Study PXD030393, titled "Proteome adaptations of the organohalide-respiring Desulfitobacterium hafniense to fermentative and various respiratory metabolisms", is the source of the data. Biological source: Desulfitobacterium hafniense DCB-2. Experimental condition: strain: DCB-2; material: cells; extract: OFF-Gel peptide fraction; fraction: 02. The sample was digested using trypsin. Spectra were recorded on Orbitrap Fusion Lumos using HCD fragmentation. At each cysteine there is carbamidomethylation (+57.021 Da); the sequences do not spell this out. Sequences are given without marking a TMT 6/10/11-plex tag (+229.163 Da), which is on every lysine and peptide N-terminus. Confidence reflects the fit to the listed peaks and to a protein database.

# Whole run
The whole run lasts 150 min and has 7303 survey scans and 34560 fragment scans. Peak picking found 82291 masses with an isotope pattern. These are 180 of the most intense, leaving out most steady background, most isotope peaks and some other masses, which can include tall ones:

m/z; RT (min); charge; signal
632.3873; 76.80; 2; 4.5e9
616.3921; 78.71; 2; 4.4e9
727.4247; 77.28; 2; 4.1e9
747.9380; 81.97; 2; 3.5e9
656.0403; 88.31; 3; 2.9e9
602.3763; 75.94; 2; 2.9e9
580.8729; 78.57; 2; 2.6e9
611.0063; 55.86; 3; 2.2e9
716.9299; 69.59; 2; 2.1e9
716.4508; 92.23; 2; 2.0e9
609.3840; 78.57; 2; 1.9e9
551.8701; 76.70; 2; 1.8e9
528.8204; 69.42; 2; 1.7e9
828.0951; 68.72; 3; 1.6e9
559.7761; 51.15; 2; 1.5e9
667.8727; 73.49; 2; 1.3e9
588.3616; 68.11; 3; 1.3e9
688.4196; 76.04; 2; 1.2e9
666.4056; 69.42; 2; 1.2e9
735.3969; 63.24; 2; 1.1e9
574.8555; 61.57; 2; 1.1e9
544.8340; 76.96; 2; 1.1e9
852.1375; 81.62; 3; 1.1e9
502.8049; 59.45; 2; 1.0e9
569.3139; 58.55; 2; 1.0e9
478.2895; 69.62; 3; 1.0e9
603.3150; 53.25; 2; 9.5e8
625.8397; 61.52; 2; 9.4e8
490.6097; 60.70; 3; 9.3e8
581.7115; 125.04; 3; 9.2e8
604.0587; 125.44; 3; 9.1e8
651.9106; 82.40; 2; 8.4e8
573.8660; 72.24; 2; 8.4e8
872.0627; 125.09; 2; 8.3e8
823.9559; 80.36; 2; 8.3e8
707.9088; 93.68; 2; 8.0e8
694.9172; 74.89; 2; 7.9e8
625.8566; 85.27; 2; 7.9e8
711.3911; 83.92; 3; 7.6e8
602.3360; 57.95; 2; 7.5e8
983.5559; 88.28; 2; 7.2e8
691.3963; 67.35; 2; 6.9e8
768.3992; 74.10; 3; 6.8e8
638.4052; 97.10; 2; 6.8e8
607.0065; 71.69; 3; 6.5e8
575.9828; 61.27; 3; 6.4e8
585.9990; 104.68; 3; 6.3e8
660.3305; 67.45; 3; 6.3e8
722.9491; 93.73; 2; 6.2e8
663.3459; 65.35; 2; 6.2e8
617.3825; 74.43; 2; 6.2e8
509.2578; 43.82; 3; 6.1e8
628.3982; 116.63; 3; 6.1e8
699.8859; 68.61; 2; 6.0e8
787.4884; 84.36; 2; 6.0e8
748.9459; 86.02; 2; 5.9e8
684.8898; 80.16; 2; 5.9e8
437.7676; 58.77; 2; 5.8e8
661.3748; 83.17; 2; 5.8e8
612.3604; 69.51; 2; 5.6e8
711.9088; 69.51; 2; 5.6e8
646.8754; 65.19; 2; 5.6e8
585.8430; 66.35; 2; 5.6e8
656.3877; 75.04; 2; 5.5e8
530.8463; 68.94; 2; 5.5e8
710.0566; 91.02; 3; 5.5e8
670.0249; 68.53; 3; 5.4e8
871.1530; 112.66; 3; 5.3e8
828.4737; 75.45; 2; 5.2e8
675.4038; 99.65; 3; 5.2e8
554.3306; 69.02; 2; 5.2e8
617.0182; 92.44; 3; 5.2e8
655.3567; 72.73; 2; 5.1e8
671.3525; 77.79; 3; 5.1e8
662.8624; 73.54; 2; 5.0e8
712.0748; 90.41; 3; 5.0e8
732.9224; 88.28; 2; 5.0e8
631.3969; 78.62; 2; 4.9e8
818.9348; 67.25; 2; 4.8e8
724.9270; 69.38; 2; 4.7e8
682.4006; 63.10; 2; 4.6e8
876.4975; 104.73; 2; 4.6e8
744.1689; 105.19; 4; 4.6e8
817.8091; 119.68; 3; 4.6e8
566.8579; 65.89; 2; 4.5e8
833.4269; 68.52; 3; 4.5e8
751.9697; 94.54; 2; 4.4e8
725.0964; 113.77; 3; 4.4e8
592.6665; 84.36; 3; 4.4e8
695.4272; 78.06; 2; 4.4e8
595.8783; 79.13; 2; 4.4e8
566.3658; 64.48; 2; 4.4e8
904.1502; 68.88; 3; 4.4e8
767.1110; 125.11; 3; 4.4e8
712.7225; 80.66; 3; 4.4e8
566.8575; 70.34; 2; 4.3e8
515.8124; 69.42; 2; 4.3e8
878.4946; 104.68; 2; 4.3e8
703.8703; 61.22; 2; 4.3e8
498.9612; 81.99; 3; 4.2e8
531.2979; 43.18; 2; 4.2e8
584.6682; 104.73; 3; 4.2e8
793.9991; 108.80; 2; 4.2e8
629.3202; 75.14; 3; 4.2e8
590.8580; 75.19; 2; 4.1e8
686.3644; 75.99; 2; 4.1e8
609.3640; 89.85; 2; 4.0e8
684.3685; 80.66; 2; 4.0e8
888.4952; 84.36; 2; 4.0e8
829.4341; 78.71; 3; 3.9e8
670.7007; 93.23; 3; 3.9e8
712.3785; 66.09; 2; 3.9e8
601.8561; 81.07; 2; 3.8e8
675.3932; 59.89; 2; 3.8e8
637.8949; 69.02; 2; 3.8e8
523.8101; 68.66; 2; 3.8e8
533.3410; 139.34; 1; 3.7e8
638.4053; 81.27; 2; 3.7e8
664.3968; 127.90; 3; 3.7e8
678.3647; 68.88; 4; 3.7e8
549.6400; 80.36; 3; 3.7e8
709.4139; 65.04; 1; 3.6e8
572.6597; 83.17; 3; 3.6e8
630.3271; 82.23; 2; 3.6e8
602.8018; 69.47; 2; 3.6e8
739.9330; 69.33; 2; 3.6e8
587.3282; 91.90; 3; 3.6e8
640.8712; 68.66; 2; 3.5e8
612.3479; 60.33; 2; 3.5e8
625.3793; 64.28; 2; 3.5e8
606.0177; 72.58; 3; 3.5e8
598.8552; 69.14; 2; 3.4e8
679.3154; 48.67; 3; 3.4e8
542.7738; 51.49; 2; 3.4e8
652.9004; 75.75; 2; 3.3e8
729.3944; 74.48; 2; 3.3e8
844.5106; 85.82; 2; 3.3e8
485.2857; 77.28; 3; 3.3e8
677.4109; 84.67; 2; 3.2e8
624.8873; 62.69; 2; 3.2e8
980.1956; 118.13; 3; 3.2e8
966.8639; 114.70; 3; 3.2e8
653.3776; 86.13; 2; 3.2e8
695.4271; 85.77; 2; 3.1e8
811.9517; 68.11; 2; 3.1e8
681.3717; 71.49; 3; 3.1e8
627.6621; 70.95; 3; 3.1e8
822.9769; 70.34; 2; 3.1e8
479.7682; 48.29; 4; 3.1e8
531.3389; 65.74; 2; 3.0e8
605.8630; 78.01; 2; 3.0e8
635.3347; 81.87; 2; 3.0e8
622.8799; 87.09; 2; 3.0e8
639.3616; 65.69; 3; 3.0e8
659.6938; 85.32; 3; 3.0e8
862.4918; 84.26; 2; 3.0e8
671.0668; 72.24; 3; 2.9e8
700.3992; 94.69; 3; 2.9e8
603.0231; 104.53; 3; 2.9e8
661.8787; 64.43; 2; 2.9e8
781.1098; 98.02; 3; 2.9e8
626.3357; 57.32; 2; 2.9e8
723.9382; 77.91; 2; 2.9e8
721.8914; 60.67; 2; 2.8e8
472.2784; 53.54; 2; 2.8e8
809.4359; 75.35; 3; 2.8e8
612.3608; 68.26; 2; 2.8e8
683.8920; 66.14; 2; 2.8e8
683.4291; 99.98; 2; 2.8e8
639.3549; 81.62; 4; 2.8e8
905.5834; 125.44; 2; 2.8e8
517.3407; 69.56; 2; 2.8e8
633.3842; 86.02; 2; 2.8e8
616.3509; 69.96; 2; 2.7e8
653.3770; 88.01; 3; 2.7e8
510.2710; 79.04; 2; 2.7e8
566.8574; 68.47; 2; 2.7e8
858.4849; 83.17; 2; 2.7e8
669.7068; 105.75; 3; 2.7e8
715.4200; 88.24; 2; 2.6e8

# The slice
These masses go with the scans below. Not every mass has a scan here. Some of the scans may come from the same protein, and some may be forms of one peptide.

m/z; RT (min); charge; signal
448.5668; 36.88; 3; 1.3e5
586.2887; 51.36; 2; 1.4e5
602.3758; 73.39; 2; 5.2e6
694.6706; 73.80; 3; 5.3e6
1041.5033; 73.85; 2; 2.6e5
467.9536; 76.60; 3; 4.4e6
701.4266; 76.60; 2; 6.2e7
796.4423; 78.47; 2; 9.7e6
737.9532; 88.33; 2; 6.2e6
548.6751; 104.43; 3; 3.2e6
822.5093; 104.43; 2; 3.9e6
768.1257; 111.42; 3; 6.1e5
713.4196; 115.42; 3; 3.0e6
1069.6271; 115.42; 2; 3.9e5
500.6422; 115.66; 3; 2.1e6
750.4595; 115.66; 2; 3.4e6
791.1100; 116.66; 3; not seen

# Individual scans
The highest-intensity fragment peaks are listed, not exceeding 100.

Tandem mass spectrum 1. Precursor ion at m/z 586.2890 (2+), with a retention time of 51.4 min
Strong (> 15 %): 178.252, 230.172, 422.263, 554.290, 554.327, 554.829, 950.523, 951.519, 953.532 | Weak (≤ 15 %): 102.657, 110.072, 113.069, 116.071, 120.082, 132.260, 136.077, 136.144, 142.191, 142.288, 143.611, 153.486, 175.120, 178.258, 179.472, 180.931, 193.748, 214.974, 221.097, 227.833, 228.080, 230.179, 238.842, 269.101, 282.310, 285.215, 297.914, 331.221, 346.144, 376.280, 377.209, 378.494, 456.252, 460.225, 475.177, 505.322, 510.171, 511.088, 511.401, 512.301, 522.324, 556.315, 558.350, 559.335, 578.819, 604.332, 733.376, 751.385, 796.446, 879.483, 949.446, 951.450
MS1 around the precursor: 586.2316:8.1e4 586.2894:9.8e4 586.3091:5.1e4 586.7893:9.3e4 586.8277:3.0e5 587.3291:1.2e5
Annotated peaks: none made
Candidate sequences: unidentified

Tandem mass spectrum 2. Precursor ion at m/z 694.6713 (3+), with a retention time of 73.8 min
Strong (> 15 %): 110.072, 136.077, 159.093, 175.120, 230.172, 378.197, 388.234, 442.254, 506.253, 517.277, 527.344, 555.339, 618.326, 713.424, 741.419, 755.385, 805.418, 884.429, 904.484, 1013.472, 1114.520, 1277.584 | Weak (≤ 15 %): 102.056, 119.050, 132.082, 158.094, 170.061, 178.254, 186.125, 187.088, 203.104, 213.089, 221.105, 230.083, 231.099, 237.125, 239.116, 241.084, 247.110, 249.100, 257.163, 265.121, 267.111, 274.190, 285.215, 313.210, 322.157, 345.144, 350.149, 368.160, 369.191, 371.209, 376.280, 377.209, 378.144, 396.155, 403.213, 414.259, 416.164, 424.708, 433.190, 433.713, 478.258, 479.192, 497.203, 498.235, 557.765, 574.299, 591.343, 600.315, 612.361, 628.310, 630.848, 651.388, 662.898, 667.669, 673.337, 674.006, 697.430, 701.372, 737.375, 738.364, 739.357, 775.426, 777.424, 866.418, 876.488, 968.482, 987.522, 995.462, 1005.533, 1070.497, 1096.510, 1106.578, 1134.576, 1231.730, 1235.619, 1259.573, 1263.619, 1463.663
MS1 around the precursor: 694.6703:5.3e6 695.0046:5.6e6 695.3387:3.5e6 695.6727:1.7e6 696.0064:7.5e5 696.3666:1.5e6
Annotated peaks: 102.06 [immonium E], 110.07 [immonium H], 136.08 [immonium Y], 158.09 [y1-17], 159.09 [immonium W], 175.12 [y1], 203.10 [internal TE-28], 213.09 [internal TE-18], 221.11 [internal HT-18], 230.17 [intact tag], 231.10 [internal TE], 237.13 [internal YT-28], 239.12 [internal HT], 247.11 [internal YT-18], 249.10 [internal EH-18], 257.16 [y2-17], 265.12 [internal YT], 267.11 [internal EH], 274.19 [y2], 345.14 [internal TEN], 350.15 [internal EHT-18], 368.16 [internal EHT], 369.19 [y6-18^2], 371.21 [y3-17], 377.21 [b1], 378.14 [internal EEH-18], 378.20 [y6^2], 388.23 [y3], 396.16 [internal EEH], 433.71 [y7-18^2], 442.25 [b2-64], 478.26 [a2], 497.20 [internal TEEH], 498.24 [y8-18^2], 506.25 [b2], 517.28 [y4], 555.34 [b3-64], 557.77 [y9^2], 591.34 [a3], 600.32 [y5-18], 618.33 [y5], 673.34 [precursor-64^3], 737.38 [y6-18], 738.36 [y6-17], 741.42 [b4-64], 755.39 [y6], 777.42 [a4], 805.42 [b4], 866.42 [y7-18], 884.43 [y7], 904.48 [b5-64], 968.48 [b5], 995.46 [y8-18], 1005.53 [b6-64], 1013.47 [y8], 1096.51 [y9-18], 1114.52 [y9], 1134.58 [b7-64], 1259.57 [y10-18], 1263.62 [b8-64], 1277.58 [y10], 1463.66 [y11]
Candidate sequences:
1) M[+15.9949]ELWYTEEHTENVR [very high]
Protein: Polyamine aminopropyltransferase (speE, B8FZG7)

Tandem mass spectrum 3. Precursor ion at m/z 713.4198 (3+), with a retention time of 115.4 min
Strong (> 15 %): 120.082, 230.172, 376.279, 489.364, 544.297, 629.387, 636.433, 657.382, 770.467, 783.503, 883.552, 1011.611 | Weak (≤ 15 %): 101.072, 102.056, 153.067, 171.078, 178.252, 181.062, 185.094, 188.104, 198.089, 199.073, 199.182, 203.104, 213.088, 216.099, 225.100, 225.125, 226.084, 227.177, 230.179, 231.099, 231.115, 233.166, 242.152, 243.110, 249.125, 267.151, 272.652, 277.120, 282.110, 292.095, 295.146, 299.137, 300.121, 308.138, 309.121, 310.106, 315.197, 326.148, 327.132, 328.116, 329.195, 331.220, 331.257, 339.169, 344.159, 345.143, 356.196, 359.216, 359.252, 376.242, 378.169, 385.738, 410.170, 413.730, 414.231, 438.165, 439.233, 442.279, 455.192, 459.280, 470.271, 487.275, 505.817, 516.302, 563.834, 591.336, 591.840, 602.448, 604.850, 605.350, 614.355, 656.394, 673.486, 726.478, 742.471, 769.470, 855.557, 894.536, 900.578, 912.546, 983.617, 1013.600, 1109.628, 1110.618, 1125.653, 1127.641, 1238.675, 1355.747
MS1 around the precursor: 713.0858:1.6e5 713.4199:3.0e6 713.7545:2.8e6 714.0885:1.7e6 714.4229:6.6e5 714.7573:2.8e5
Annotated peaks: 101.07 [immonium Q], 102.06 [immonium E], 120.08 [immonium F], 188.10 [internal NT-28], 198.09 [internal NT-18], 199.18 [internal II-28], 203.10 [internal TE-28], 213.09 [internal TE-18], 216.10 [internal NT], 227.18 [internal II], 230.17 [intact tag], 231.10 [internal TE], 242.15 [internal LQ], 243.11 [internal QN], 249.13 [internal EF-28], 267.15 [internal FF-28], 277.12 [internal EF], 295.15 [internal FF], 326.15 [internal QNT-18], 327.13 [internal NTE-18], 331.22 [a1], 344.16 [internal QNT], 345.14 [internal NTE], 356.20 [internal LQN], 359.22 [b1], 359.25 [y1-17], 376.28 [y1], 378.17 [internal TEF], 459.28 [a2], 487.28 [b2], 489.36 [y2], 516.30 [a3], 544.30 [b3], 629.39 [a4], 636.43 [y3], 657.38 [b4], 742.47 [a5], 770.47 [b5], 783.50 [y4], 855.56 [a6], 883.55 [b6], 894.54 [y5-18], 912.55 [y5], 983.62 [a7], 1011.61 [b7], 1013.60 [y6], 1109.63 [y7-18], 1110.62 [y7-17], 1125.65 [b8], 1127.64 [y7], 1238.68 [y8-17], 1355.75 [b10]
Candidate sequences:
1) EQGIILQNTEFFLK [very high]
Protein: AAA+ ATPase domain-containing protein (Dhaf_3284, B8G2F2)

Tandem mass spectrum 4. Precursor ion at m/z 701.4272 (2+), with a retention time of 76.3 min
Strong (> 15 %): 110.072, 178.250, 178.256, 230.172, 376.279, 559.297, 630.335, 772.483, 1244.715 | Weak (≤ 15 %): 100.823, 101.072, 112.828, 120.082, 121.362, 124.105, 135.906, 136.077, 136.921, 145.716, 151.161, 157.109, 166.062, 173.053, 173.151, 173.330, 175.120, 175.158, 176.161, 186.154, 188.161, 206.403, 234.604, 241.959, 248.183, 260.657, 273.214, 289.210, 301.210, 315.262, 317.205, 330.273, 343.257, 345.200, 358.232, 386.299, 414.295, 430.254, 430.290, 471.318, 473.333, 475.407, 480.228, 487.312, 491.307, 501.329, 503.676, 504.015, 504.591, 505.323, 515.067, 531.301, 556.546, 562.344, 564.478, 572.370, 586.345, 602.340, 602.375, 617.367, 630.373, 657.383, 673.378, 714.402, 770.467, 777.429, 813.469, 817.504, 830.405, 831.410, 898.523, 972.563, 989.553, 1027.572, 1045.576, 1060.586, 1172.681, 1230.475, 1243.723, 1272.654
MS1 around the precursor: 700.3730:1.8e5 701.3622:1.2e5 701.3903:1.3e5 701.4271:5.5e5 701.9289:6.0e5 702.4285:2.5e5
Annotated peaks: 230.17 [intact tag], 289.21 [a1], 317.21 [b1], 376.28 [y1], 430.29 [b2], 473.33 [a3], 487.31 [y2-18], 501.33 [b3], 505.32 [y2], 562.34 [y3], 602.38 [a4], 630.37 [b4], 772.48 [y5], 972.56 [y7]
Candidate sequences:
1) SLAEPIGEK [high]
Protein: histidine kinase (Dhaf_1753, B8FPY5)

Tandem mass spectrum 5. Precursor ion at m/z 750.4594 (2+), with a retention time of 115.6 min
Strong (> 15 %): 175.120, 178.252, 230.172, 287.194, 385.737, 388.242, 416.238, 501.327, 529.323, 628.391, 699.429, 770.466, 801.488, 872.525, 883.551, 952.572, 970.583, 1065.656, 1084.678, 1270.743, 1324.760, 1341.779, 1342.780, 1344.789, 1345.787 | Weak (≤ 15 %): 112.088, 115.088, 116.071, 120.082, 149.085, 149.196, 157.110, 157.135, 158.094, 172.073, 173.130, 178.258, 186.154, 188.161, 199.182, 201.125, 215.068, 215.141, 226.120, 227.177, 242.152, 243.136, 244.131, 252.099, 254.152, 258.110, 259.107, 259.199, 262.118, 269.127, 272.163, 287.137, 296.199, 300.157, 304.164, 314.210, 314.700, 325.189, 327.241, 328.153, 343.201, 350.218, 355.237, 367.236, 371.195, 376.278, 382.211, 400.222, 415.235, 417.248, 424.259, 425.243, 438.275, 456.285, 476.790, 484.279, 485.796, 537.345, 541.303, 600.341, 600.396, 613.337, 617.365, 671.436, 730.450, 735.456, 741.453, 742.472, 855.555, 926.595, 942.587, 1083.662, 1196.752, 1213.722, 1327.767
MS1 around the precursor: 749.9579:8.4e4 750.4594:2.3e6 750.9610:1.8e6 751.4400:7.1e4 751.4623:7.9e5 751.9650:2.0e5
Annotated peaks: 112.09 [immonium R-17], 157.11 [y1-18], 158.09 [y1-17], 173.13 [internal IS-28], 175.12 [y1], 199.18 [internal IL-28], 201.13 [internal IS], 215.14 [internal EI-28], 227.18 [internal IL], 230.17 [intact tag], 242.15 [internal VAA], 243.14 [internal EI], 254.15 [internal AIS-18], 259.20 [a1], 272.16 [internal AIS], 287.14 [y2-17], 287.19 [b1], 296.20 [internal ISI-18], 304.16 [y2], 314.21 [internal ISI], 343.20 [internal AAIS], 355.24 [internal IVAA], 388.24 [a2], 400.22 [y3-17], 416.24 [b2], 417.25 [y3], 501.33 [a3], 529.32 [b3], 600.34 [y5-17], 600.40 [a4], 617.37 [y5], 628.39 [b4], 671.44 [a5], 699.43 [b5], 730.45 [y6], 741.45 [precursor-18^2], 742.47 [a6], 770.47 [b6], 801.49 [y7], 855.56 [a7], 872.53 [y8], 883.55 [b7], 942.59 [a8], 952.57 [b8-18], 970.58 [b8], 1065.66 [b9-18], 1083.66 [b9], 1084.68 [y10], 1196.75 [b10], 1213.72 [y11]
Candidate sequences:
1) GEIVAAISILER [very high]
Protein: Methicillin resistance protein (Dhaf_4843, B8FZ86)

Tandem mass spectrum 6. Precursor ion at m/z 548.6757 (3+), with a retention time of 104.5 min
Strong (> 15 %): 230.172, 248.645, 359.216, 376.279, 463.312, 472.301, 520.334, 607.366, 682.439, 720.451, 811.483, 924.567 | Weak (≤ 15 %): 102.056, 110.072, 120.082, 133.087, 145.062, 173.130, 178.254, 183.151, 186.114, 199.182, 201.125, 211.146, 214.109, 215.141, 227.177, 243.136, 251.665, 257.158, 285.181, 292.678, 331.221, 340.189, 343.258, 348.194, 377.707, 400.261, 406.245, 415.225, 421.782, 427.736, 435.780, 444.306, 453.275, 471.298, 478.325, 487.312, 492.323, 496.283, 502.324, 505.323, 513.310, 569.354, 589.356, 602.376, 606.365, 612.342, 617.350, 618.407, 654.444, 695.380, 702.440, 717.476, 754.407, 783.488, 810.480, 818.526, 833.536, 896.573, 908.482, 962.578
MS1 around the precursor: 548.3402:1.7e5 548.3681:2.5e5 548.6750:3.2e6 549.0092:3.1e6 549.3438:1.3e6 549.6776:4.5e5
Annotated peaks: 102.06 [immonium E], 145.06 [internal SG], 173.13 [internal IS-28], 183.15 [internal IP-28], 199.18 [internal II-28], 201.13 [internal IS], 211.15 [internal IP], 215.14 [internal IE-28], 227.18 [internal II], 230.17 [intact tag], 243.14 [internal IE], 251.67 [y3-18^2], 331.22 [a1], 340.19 [internal PIE], 359.22 [b1], 376.28 [y1], 444.31 [a2], 453.28 [internal IPIE], 463.31 [y2], 472.30 [b2], 502.32 [y3-18], 520.33 [y3], 569.35 [b3], 589.36 [y4-18], 607.37 [y4], 654.44 [a4], 682.44 [b4], 702.44 [y5-18], 720.45 [y5], 783.49 [a5], 811.48 [b5], 833.54 [y6], 896.57 [a6], 924.57 [b6], 962.58 [y7]
Candidate sequences:
1) EIPIEIISGSK [very high]
Protein: Transcriptional regulator, XRE family (Dhaf_1696, B8FPS8)

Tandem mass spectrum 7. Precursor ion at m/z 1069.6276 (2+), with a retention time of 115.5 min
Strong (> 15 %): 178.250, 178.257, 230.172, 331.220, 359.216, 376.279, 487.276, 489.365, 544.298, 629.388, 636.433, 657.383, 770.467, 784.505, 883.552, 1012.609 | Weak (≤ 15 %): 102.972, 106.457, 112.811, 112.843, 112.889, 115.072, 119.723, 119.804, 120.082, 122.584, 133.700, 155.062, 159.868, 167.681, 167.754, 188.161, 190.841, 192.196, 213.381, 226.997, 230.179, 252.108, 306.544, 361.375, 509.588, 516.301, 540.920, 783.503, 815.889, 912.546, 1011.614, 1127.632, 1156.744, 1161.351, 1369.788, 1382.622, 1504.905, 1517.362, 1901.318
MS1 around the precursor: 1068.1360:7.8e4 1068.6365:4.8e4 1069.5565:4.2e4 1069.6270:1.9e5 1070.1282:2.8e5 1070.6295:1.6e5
Same neutral mass as scan 3, in a different charge state and at about the same time. Recurring here: scan 3's b6, b7, y1, y2, y3, y4, y5 and y7.
Annotated peaks: 120.08 [immonium F], 230.17 [intact tag], 331.22 [a1], 359.22 [b1], 376.28 [y1], 487.28 [b2], 489.37 [y2], 516.30 [a3], 544.30 [b3], 629.39 [a4], 636.43 [y3], 657.38 [b4], 770.47 [b5], 783.50 [y4], 883.55 [b6], 912.55 [y5], 1011.61 [b7], 1127.63 [y7]
Candidate sequences:
1) EQGIILQNTEFFLK [very high]
Protein: AAA+ ATPase domain-containing protein (Dhaf_3284, B8G2F2)

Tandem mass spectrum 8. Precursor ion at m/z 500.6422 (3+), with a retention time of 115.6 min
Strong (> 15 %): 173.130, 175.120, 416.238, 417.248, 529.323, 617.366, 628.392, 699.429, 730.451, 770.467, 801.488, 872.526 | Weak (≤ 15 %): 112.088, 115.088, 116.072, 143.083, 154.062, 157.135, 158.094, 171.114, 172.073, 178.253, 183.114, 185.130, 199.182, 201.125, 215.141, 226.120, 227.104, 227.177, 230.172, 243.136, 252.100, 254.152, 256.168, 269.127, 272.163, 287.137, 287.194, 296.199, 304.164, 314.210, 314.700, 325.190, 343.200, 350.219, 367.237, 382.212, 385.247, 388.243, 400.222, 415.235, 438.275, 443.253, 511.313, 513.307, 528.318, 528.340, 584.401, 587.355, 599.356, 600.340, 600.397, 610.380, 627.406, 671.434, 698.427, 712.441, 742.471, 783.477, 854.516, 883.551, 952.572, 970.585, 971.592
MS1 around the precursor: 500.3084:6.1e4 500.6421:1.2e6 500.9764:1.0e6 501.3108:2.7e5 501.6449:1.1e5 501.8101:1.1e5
Same neutral mass as scan 5, at another charge and at about the same time. Shared peaks include scan 5's b8, y1, y2, y3, y5, y6, y7 and y8.
Annotated peaks: 112.09 [immonium R-17], 115.09 [internal AA-28], 143.08 [internal AA], 157.14 [internal AI-28], 158.09 [y1-17], 171.11 [internal VA], 173.13 [internal IS-28], 175.12 [y1], 183.11 [internal IS-18], 185.13 [internal AI], 199.18 [internal IL-28], 201.13 [internal IS], 215.14 [internal EI-28], 227.18 [internal IL], 230.17 [intact tag], 243.14 [internal EI], 254.15 [internal AIS-18], 256.17 [internal AAI], 272.16 [internal AIS], 287.14 [y2-17], 287.19 [b1], 296.20 [internal ISI-18], 304.16 [y2], 314.21 [internal ISI], 343.20 [internal AAIS], 385.25 [internal AISI], 388.24 [a2], 400.22 [y3-17], 416.24 [b2], 417.25 [y3], 443.25 [internal SILE], 511.31 [b3-18], 513.31 [y4-17], 529.32 [b3], 599.36 [y5-18], 600.34 [y5-17], 600.40 [a4], 610.38 [b4-18], 617.37 [y5], 628.39 [b4], 671.43 [a5], 699.43 [b5], 712.44 [y6-18], 730.45 [y6], 742.47 [a6], 770.47 [b6], 783.48 [y7-18], 801.49 [y7], 854.52 [y8-18], 872.53 [y8], 883.55 [b7], 952.57 [b8-18], 970.59 [b8], 971.59 [y9]
Candidate sequences:
1) GEIVAAISILER [very high]
Protein: Methicillin resistance protein (Dhaf_4843, B8FZ86)

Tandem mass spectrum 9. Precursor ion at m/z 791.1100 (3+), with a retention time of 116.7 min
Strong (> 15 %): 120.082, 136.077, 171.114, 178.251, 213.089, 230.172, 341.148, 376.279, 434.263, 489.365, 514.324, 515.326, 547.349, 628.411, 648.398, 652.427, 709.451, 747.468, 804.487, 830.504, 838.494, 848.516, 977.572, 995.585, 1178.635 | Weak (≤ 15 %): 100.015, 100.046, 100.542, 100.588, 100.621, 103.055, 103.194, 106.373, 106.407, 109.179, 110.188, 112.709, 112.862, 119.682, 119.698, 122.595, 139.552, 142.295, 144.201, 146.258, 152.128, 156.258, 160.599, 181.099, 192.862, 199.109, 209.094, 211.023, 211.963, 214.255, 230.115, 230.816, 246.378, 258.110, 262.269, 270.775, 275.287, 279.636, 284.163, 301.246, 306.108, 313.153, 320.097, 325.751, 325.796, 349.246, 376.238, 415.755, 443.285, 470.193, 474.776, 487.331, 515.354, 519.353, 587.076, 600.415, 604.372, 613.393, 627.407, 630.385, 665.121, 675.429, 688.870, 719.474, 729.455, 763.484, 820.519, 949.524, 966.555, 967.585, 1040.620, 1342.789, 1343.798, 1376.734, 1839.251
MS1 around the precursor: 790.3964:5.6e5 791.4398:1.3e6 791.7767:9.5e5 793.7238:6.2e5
Annotated peaks: 120.08 [immonium F], 136.08 [immonium Y], 171.11 [internal GI], 181.10 [internal PT-18], 199.11 [internal PT], 213.09 [internal PD], 230.12 [internal QE-28], 230.17 [intact tag], 258.11 [internal QE], 341.15 [internal PDQ], 349.25 [a1], 376.28 [y1], 434.26 [b2], 470.19 [internal PDQE], 474.78 [y6-18^2], 489.37 [y2], 519.35 [a3], 547.35 [b3], 630.39 [b4-18], 648.40 [b4], 652.43 [y3], 688.87 [y10^2], 709.45 [y4], 719.47 [a5], 729.46 [b5-18], 747.47 [b5], 820.52 [a6], 830.50 [b6-18], 838.49 [y5], 848.52 [b6], 949.52 [y6-17], 966.56 [y6], 967.59 [a7], 977.57 [b7-18], 995.59 [b7], 1178.64 [y8], 1376.73 [y10]
Candidate sequences:
1) FGITVTFPTPDQEGYLK [very high]
Protein: AAA+ ATPase domain-containing protein (Dhaf_3284, B8G2F2)

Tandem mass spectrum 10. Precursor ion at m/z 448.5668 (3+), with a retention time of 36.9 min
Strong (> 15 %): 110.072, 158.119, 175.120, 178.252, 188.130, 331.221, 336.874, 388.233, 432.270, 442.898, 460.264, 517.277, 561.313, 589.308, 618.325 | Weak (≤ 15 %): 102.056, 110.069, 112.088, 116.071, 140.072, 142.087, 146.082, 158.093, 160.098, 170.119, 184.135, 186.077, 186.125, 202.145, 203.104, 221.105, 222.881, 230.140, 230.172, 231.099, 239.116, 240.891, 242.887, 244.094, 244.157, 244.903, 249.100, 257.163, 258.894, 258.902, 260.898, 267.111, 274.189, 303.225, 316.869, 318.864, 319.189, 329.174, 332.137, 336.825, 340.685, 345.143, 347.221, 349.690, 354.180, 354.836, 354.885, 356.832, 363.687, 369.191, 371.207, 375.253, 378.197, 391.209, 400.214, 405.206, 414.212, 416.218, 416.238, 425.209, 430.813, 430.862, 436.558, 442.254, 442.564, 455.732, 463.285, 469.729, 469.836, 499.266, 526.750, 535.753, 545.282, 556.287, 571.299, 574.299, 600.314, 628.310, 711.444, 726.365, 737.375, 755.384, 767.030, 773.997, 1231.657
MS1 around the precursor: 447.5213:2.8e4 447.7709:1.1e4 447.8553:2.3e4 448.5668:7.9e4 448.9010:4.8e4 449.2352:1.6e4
Relative to scan 2, this peptide measures about 738.31 Da lighter. Shared peaks include scan 2's y1, y2, y3, y4, y5, y6 and y6^2.
Annotated peaks: 102.06 [immonium E], 110.07 [immonium H], 112.09 [immonium R-17], 158.09 [y1-17], 175.12 [y1], 203.10 [internal TE-28], 221.11 [internal HT-18], 230.17 [intact tag], 231.10 [internal TE], 239.12 [internal HT], 244.09 [internal EN], 249.10 [internal EH-18], 257.16 [y2-17], 267.11 [internal EH], 274.19 [y2], 303.23 [a1], 331.22 [b1], 345.14 [internal TEN], 363.69 [b4^2], 369.19 [y6-18^2], 371.21 [y3-17], 378.20 [y6^2], 388.23 [y3], 405.21 [b5-18^2], 414.21 [b5^2], 432.27 [a2], 442.25 [b2-18], 442.56 [precursor-18^3], 442.90 [precursor-18^3 13C], 460.26 [b2], 469.73 [b6-18^2], 499.27 [y4-18], 517.28 [y4], 526.75 [b7-18^2], 535.75 [b7^2], 561.31 [a3], 571.30 [b3-18], 589.31 [b3], 600.31 [y5-18], 618.33 [y5], 726.37 [b4], 737.38 [y6-18], 755.38 [y6]
Candidate sequences:
1) TEEHTENVR [very high]
Protein: Polyamine aminopropyltransferase (speE, B8FZG7)

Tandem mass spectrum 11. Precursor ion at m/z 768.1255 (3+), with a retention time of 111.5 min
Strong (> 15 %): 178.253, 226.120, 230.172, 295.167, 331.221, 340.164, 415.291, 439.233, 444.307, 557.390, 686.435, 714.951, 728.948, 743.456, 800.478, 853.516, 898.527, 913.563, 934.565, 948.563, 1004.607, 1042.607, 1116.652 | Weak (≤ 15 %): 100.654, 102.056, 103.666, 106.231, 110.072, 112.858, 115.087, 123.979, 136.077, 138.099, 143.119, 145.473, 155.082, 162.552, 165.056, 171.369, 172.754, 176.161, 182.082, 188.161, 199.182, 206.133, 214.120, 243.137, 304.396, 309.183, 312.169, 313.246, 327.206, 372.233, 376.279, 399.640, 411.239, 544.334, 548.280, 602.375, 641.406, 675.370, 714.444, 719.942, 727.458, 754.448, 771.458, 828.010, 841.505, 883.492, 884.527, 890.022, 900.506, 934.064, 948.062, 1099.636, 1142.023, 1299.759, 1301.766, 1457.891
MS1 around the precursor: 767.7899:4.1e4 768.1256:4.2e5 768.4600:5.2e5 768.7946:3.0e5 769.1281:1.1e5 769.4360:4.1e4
Annotated peaks: 102.06 [immonium E], 136.08 [immonium Y], 182.08 [y1], 214.12 [internal NV], 226.12 [internal PQ], 230.17 [intact tag], 243.14 [internal LE], 295.17 [y2], 327.21 [internal NVL], 331.22 [b1], 340.16 [internal PQN], 415.29 [internal GK], 439.23 [internal PQNV], 444.31 [b2], 544.33 [internal EGK], 557.39 [b3], 602.38 [y8^2], 686.44 [b4], 719.94 [b10-18^2], 728.95 [b10^2], 743.46 [b5], 771.46 [y12-18^2], 800.48 [b6], 841.51 [b12^2], 898.53 [b13^2], 913.56 [b7], 948.06 [b14^2], 948.56 [b14^2 13C], 1004.61 [b15^2], 1042.61 [b8], 1099.64 [b9]
Candidate sequences:
1) TLLEGGLEGKPQNVLIY [very high]
Protein: AAA+ ATPase domain-containing protein (Dhaf_3284, B8G2F2)

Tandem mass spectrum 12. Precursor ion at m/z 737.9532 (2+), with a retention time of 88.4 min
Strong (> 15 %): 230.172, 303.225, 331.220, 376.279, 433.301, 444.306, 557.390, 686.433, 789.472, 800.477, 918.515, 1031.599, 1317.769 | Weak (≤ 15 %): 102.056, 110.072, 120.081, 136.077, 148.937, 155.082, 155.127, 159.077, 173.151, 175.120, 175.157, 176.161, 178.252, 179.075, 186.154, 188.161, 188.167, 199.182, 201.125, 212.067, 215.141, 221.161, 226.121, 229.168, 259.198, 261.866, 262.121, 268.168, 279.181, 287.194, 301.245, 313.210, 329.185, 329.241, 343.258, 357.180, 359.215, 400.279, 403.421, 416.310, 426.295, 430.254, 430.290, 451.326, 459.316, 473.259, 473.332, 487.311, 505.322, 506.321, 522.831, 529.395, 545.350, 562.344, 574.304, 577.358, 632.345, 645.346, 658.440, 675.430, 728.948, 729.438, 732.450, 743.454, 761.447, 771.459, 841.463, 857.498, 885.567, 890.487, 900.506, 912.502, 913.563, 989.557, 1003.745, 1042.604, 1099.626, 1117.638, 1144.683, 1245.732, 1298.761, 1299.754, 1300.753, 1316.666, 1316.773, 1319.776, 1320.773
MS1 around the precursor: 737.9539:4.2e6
Against scan 11, the neutral mass is about 827.46 Da lighter. Recurring here: scan 11's b2, b3, b4, b5, b6, b7, b8 and b9.
Annotated peaks: 102.06 [immonium E], 230.17 [intact tag], 303.23 [a1], 331.22 [b1], 357.18 [internal LEGG], 376.28 [y1], 416.31 [a2], 426.30 [b2-18], 433.30 [y2], 444.31 [b2], 529.40 [a3], 557.39 [b3], 562.34 [y3], 658.44 [a4], 675.43 [y4], 686.43 [b4], 728.95 [precursor-18^2], 729.44 [precursor-17^2], 732.45 [y5], 743.45 [b5], 771.46 [y6-18], 789.47 [y6], 800.48 [b6], 885.57 [a7], 900.51 [y7-18], 913.56 [b7], 918.52 [y7], 1031.60 [y8], 1042.60 [b8], 1099.63 [b9], 1144.68 [y9]
Candidate sequences:
1) TLLEGGLEGK [very high]
Protein: AAA+ ATPase domain-containing protein (Dhaf_3284, B8G2F2)

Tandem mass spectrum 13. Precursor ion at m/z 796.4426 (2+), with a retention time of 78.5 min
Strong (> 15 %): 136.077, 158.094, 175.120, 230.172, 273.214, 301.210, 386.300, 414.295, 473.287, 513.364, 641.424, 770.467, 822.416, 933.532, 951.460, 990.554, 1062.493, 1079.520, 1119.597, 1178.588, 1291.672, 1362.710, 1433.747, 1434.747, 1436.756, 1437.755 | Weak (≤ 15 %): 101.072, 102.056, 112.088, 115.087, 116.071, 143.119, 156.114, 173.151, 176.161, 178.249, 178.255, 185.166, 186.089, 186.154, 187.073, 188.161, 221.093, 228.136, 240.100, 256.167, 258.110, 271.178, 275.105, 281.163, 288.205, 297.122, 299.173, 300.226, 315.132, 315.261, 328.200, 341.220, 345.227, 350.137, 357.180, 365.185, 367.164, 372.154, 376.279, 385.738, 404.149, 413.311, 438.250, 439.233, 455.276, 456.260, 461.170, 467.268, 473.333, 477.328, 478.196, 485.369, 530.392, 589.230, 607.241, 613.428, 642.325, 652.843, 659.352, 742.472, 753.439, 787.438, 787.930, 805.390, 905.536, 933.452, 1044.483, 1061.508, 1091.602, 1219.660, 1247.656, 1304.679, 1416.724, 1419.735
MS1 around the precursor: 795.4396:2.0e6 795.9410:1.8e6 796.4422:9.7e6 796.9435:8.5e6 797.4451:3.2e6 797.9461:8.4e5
Annotated peaks: 101.07 [immonium Q], 102.06 [immonium E], 112.09 [immonium R-17], 136.08 [immonium Y], 158.09 [y1-17], 175.12 [y1], 186.09 [internal QG], 187.07 [internal GE], 221.09 [internal YG], 228.14 [internal VQ], 230.17 [intact tag], 240.10 [internal QE-18], 258.11 [internal QE], 271.18 [y2-17], 273.21 [a1], 288.21 [y2], 297.12 [internal GEQ-18], 299.17 [internal QGL], 301.21 [b1], 315.13 [internal GEQ], 328.20 [y3-17], 341.22 [internal LVQ], 345.23 [y3], 350.14 [internal EYG], 357.18 [internal VQE], 372.15 [internal GEQG], 386.30 [a2], 414.30 [b2], 455.28 [y4-18], 456.26 [y4-17], 473.29 [y4], 478.20 [internal QEYG], 485.37 [a3], 513.36 [b3], 613.43 [a4], 641.42 [b4], 642.33 [y6-17], 659.35 [y6], 742.47 [a5], 753.44 [b5-17], 770.47 [b5], 787.44 [precursor-18^2], 787.93 [precursor-17^2], 805.39 [y7-17], 822.42 [y7], 905.54 [a6], 933.45 [y8-18], 933.53 [b6], 951.46 [y8], 990.55 [b7], 1061.51 [y9-18], 1062.49 [y9-17], 1079.52 [y9], 1091.60 [a8], 1119.60 [b8], 1178.59 [y10], 1219.66 [a9], 1247.66 [b9], 1291.67 [y11], 1304.68 [b10]
Candidate sequences:
1) ALVQEYGEQGLR [very high]
Protein: AAA+ ATPase domain-containing protein (Dhaf_3284, B8G2F2)

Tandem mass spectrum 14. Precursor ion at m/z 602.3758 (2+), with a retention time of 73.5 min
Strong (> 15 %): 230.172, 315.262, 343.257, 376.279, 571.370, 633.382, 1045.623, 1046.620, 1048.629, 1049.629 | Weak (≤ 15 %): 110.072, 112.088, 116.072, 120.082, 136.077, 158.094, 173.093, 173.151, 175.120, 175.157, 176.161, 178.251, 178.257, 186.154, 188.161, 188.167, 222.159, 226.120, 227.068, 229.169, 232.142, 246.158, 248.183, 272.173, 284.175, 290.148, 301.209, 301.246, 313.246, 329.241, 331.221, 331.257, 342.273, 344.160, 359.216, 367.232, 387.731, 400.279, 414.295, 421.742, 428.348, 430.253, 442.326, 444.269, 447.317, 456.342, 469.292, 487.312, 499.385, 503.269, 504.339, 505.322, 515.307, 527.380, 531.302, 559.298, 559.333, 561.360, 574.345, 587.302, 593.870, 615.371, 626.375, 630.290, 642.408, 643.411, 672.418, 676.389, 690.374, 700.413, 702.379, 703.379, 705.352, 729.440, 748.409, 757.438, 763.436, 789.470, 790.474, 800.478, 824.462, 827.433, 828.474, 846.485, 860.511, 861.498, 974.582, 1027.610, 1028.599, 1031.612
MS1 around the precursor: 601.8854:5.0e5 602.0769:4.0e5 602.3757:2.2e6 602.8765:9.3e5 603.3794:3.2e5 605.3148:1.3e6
Annotated peaks: 230.17 [intact tag], 315.26 [a1], 343.26 [b1], 376.28 [y1], 428.35 [a2], 447.32 [y2], 456.34 [b2], 571.37 [b3], 615.37 [y4-18], 633.38 [y4], 729.44 [a5], 748.41 [y5], 757.44 [b5], 800.48 [a6], 828.47 [b6], 861.50 [y6]
Candidate sequences:
1) LIDDAAK [high]
Protein: Methicillin resistance protein (Dhaf_4843, B8FZ86)
Probably mixed in: IAIDNAK (2+), giving 414.30 [b2], 527.38 [b3], 561.36 [y3], 642.41 [b4], 676.39 [y4], 789.47 [y5], 860.51 [y6]

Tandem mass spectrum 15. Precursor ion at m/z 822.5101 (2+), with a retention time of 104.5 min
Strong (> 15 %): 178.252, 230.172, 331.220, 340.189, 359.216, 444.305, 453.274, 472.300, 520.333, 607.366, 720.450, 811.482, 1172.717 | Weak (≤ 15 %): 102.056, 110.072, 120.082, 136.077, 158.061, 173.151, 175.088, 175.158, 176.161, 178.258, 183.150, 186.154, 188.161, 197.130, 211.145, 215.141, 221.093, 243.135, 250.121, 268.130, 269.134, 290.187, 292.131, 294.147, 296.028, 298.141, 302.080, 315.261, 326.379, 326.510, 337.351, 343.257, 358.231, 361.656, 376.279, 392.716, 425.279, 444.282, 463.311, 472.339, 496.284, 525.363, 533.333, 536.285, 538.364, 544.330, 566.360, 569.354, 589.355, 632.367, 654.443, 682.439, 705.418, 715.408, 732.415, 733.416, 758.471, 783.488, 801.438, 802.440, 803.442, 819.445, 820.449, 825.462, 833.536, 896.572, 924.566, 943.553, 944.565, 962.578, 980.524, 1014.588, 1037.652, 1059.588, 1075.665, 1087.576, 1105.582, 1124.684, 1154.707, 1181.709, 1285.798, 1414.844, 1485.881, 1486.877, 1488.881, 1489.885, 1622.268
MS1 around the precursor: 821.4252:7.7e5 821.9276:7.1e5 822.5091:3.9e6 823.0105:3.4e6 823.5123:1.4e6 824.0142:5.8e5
The same neutral mass as scan 6, in a different charge state and at about the same time. Recurring here: that scan's b6, y1, y2, y3, y4, y5, y6 and y7.
Annotated peaks: 102.06 [immonium E], 183.15 [internal IP-28], 211.15 [internal IP], 215.14 [internal IE-28], 230.17 [intact tag], 243.14 [internal IE], 331.22 [a1], 340.19 [internal PIE], 359.22 [b1], 376.28 [y1], 444.31 [a2], 453.27 [internal IPIE], 463.31 [y2], 472.30 [b2], 520.33 [y3], 566.36 [internal PIEII], 569.35 [b3], 589.36 [y4-18], 607.37 [y4], 654.44 [a4], 682.44 [b4], 720.45 [y5], 783.49 [a5], 811.48 [b5], 833.54 [y6], 896.57 [a6], 924.57 [b6], 944.57 [y7-18], 962.58 [y7], 1037.65 [b7], 1075.67 [y8], 1124.68 [b8], 1154.71 [y9-18], 1172.72 [y9], 1181.71 [b9], 1285.80 [y10]
Candidate sequences:
1) EIPIEIISGSK [very high]
Protein: Transcriptional regulator, XRE family (Dhaf_1696, B8FPS8)

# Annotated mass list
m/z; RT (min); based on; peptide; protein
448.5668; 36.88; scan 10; TEEHTENVR; speE
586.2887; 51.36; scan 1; unassigned; -
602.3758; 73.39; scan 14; LIDDAAK; Methicillin resistance protein (B8FZ86)
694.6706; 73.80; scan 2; M[+15.9949]ELWYTEEHTENVR; speE
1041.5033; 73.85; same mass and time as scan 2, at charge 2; M[+15.9949]ELWYTEEHTENVR; speE
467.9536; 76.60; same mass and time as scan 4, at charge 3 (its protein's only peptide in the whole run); SLAEPIGEK; histidine kinase (B8FPY5) (rests on one peptide)
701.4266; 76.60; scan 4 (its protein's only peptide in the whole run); SLAEPIGEK; histidine kinase (B8FPY5) (rests on one peptide)
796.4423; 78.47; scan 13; ALVQEYGEQGLR; AAA+ ATPase domain-containing protein (B8G2F2)
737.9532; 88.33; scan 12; TLLEGGLEGK; AAA+ ATPase domain-containing protein (B8G2F2)
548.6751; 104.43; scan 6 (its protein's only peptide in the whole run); EIPIEIISGSK; Transcriptional regulator, XRE family (B8FPS8) (rests on one peptide)
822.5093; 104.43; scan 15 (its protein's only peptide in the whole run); EIPIEIISGSK; Transcriptional regulator, XRE family (B8FPS8) (rests on one peptide)
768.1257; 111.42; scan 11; TLLEGGLEGKPQNVLIY; AAA+ ATPase domain-containing protein (B8G2F2)
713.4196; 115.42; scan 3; EQGIILQNTEFFLK; AAA+ ATPase domain-containing protein (B8G2F2)
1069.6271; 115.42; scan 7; EQGIILQNTEFFLK; AAA+ ATPase domain-containing protein (B8G2F2)
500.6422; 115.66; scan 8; GEIVAAISILER; Methicillin resistance protein (B8FZ86)
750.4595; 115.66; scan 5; GEIVAAISILER; Methicillin resistance protein (B8FZ86)
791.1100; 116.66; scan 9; FGITVTFPTPDQEGYLK; AAA+ ATPase domain-containing protein (B8G2F2)

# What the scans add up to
- Scans 2 and 10: 2 peptides of Polyamine aminopropyltransferase (speE, B8FZG7). These scans cover residues 1-14 of its 284 residues.
- Scans 3, 7, 9, 11, 12 and 13: 5 peptides of AAA+ ATPase domain-containing protein (Dhaf_3284, B8G2F2). These scans cover residues 242-255, 278-289, 336-352 and 389-405 of its 459 residues.
- Scans 5, 8 and 14: 2 peptides of Methicillin resistance protein (Dhaf_4843, B8FZ86). These scans cover residues 7-13 and 54-65 of its 360 residues.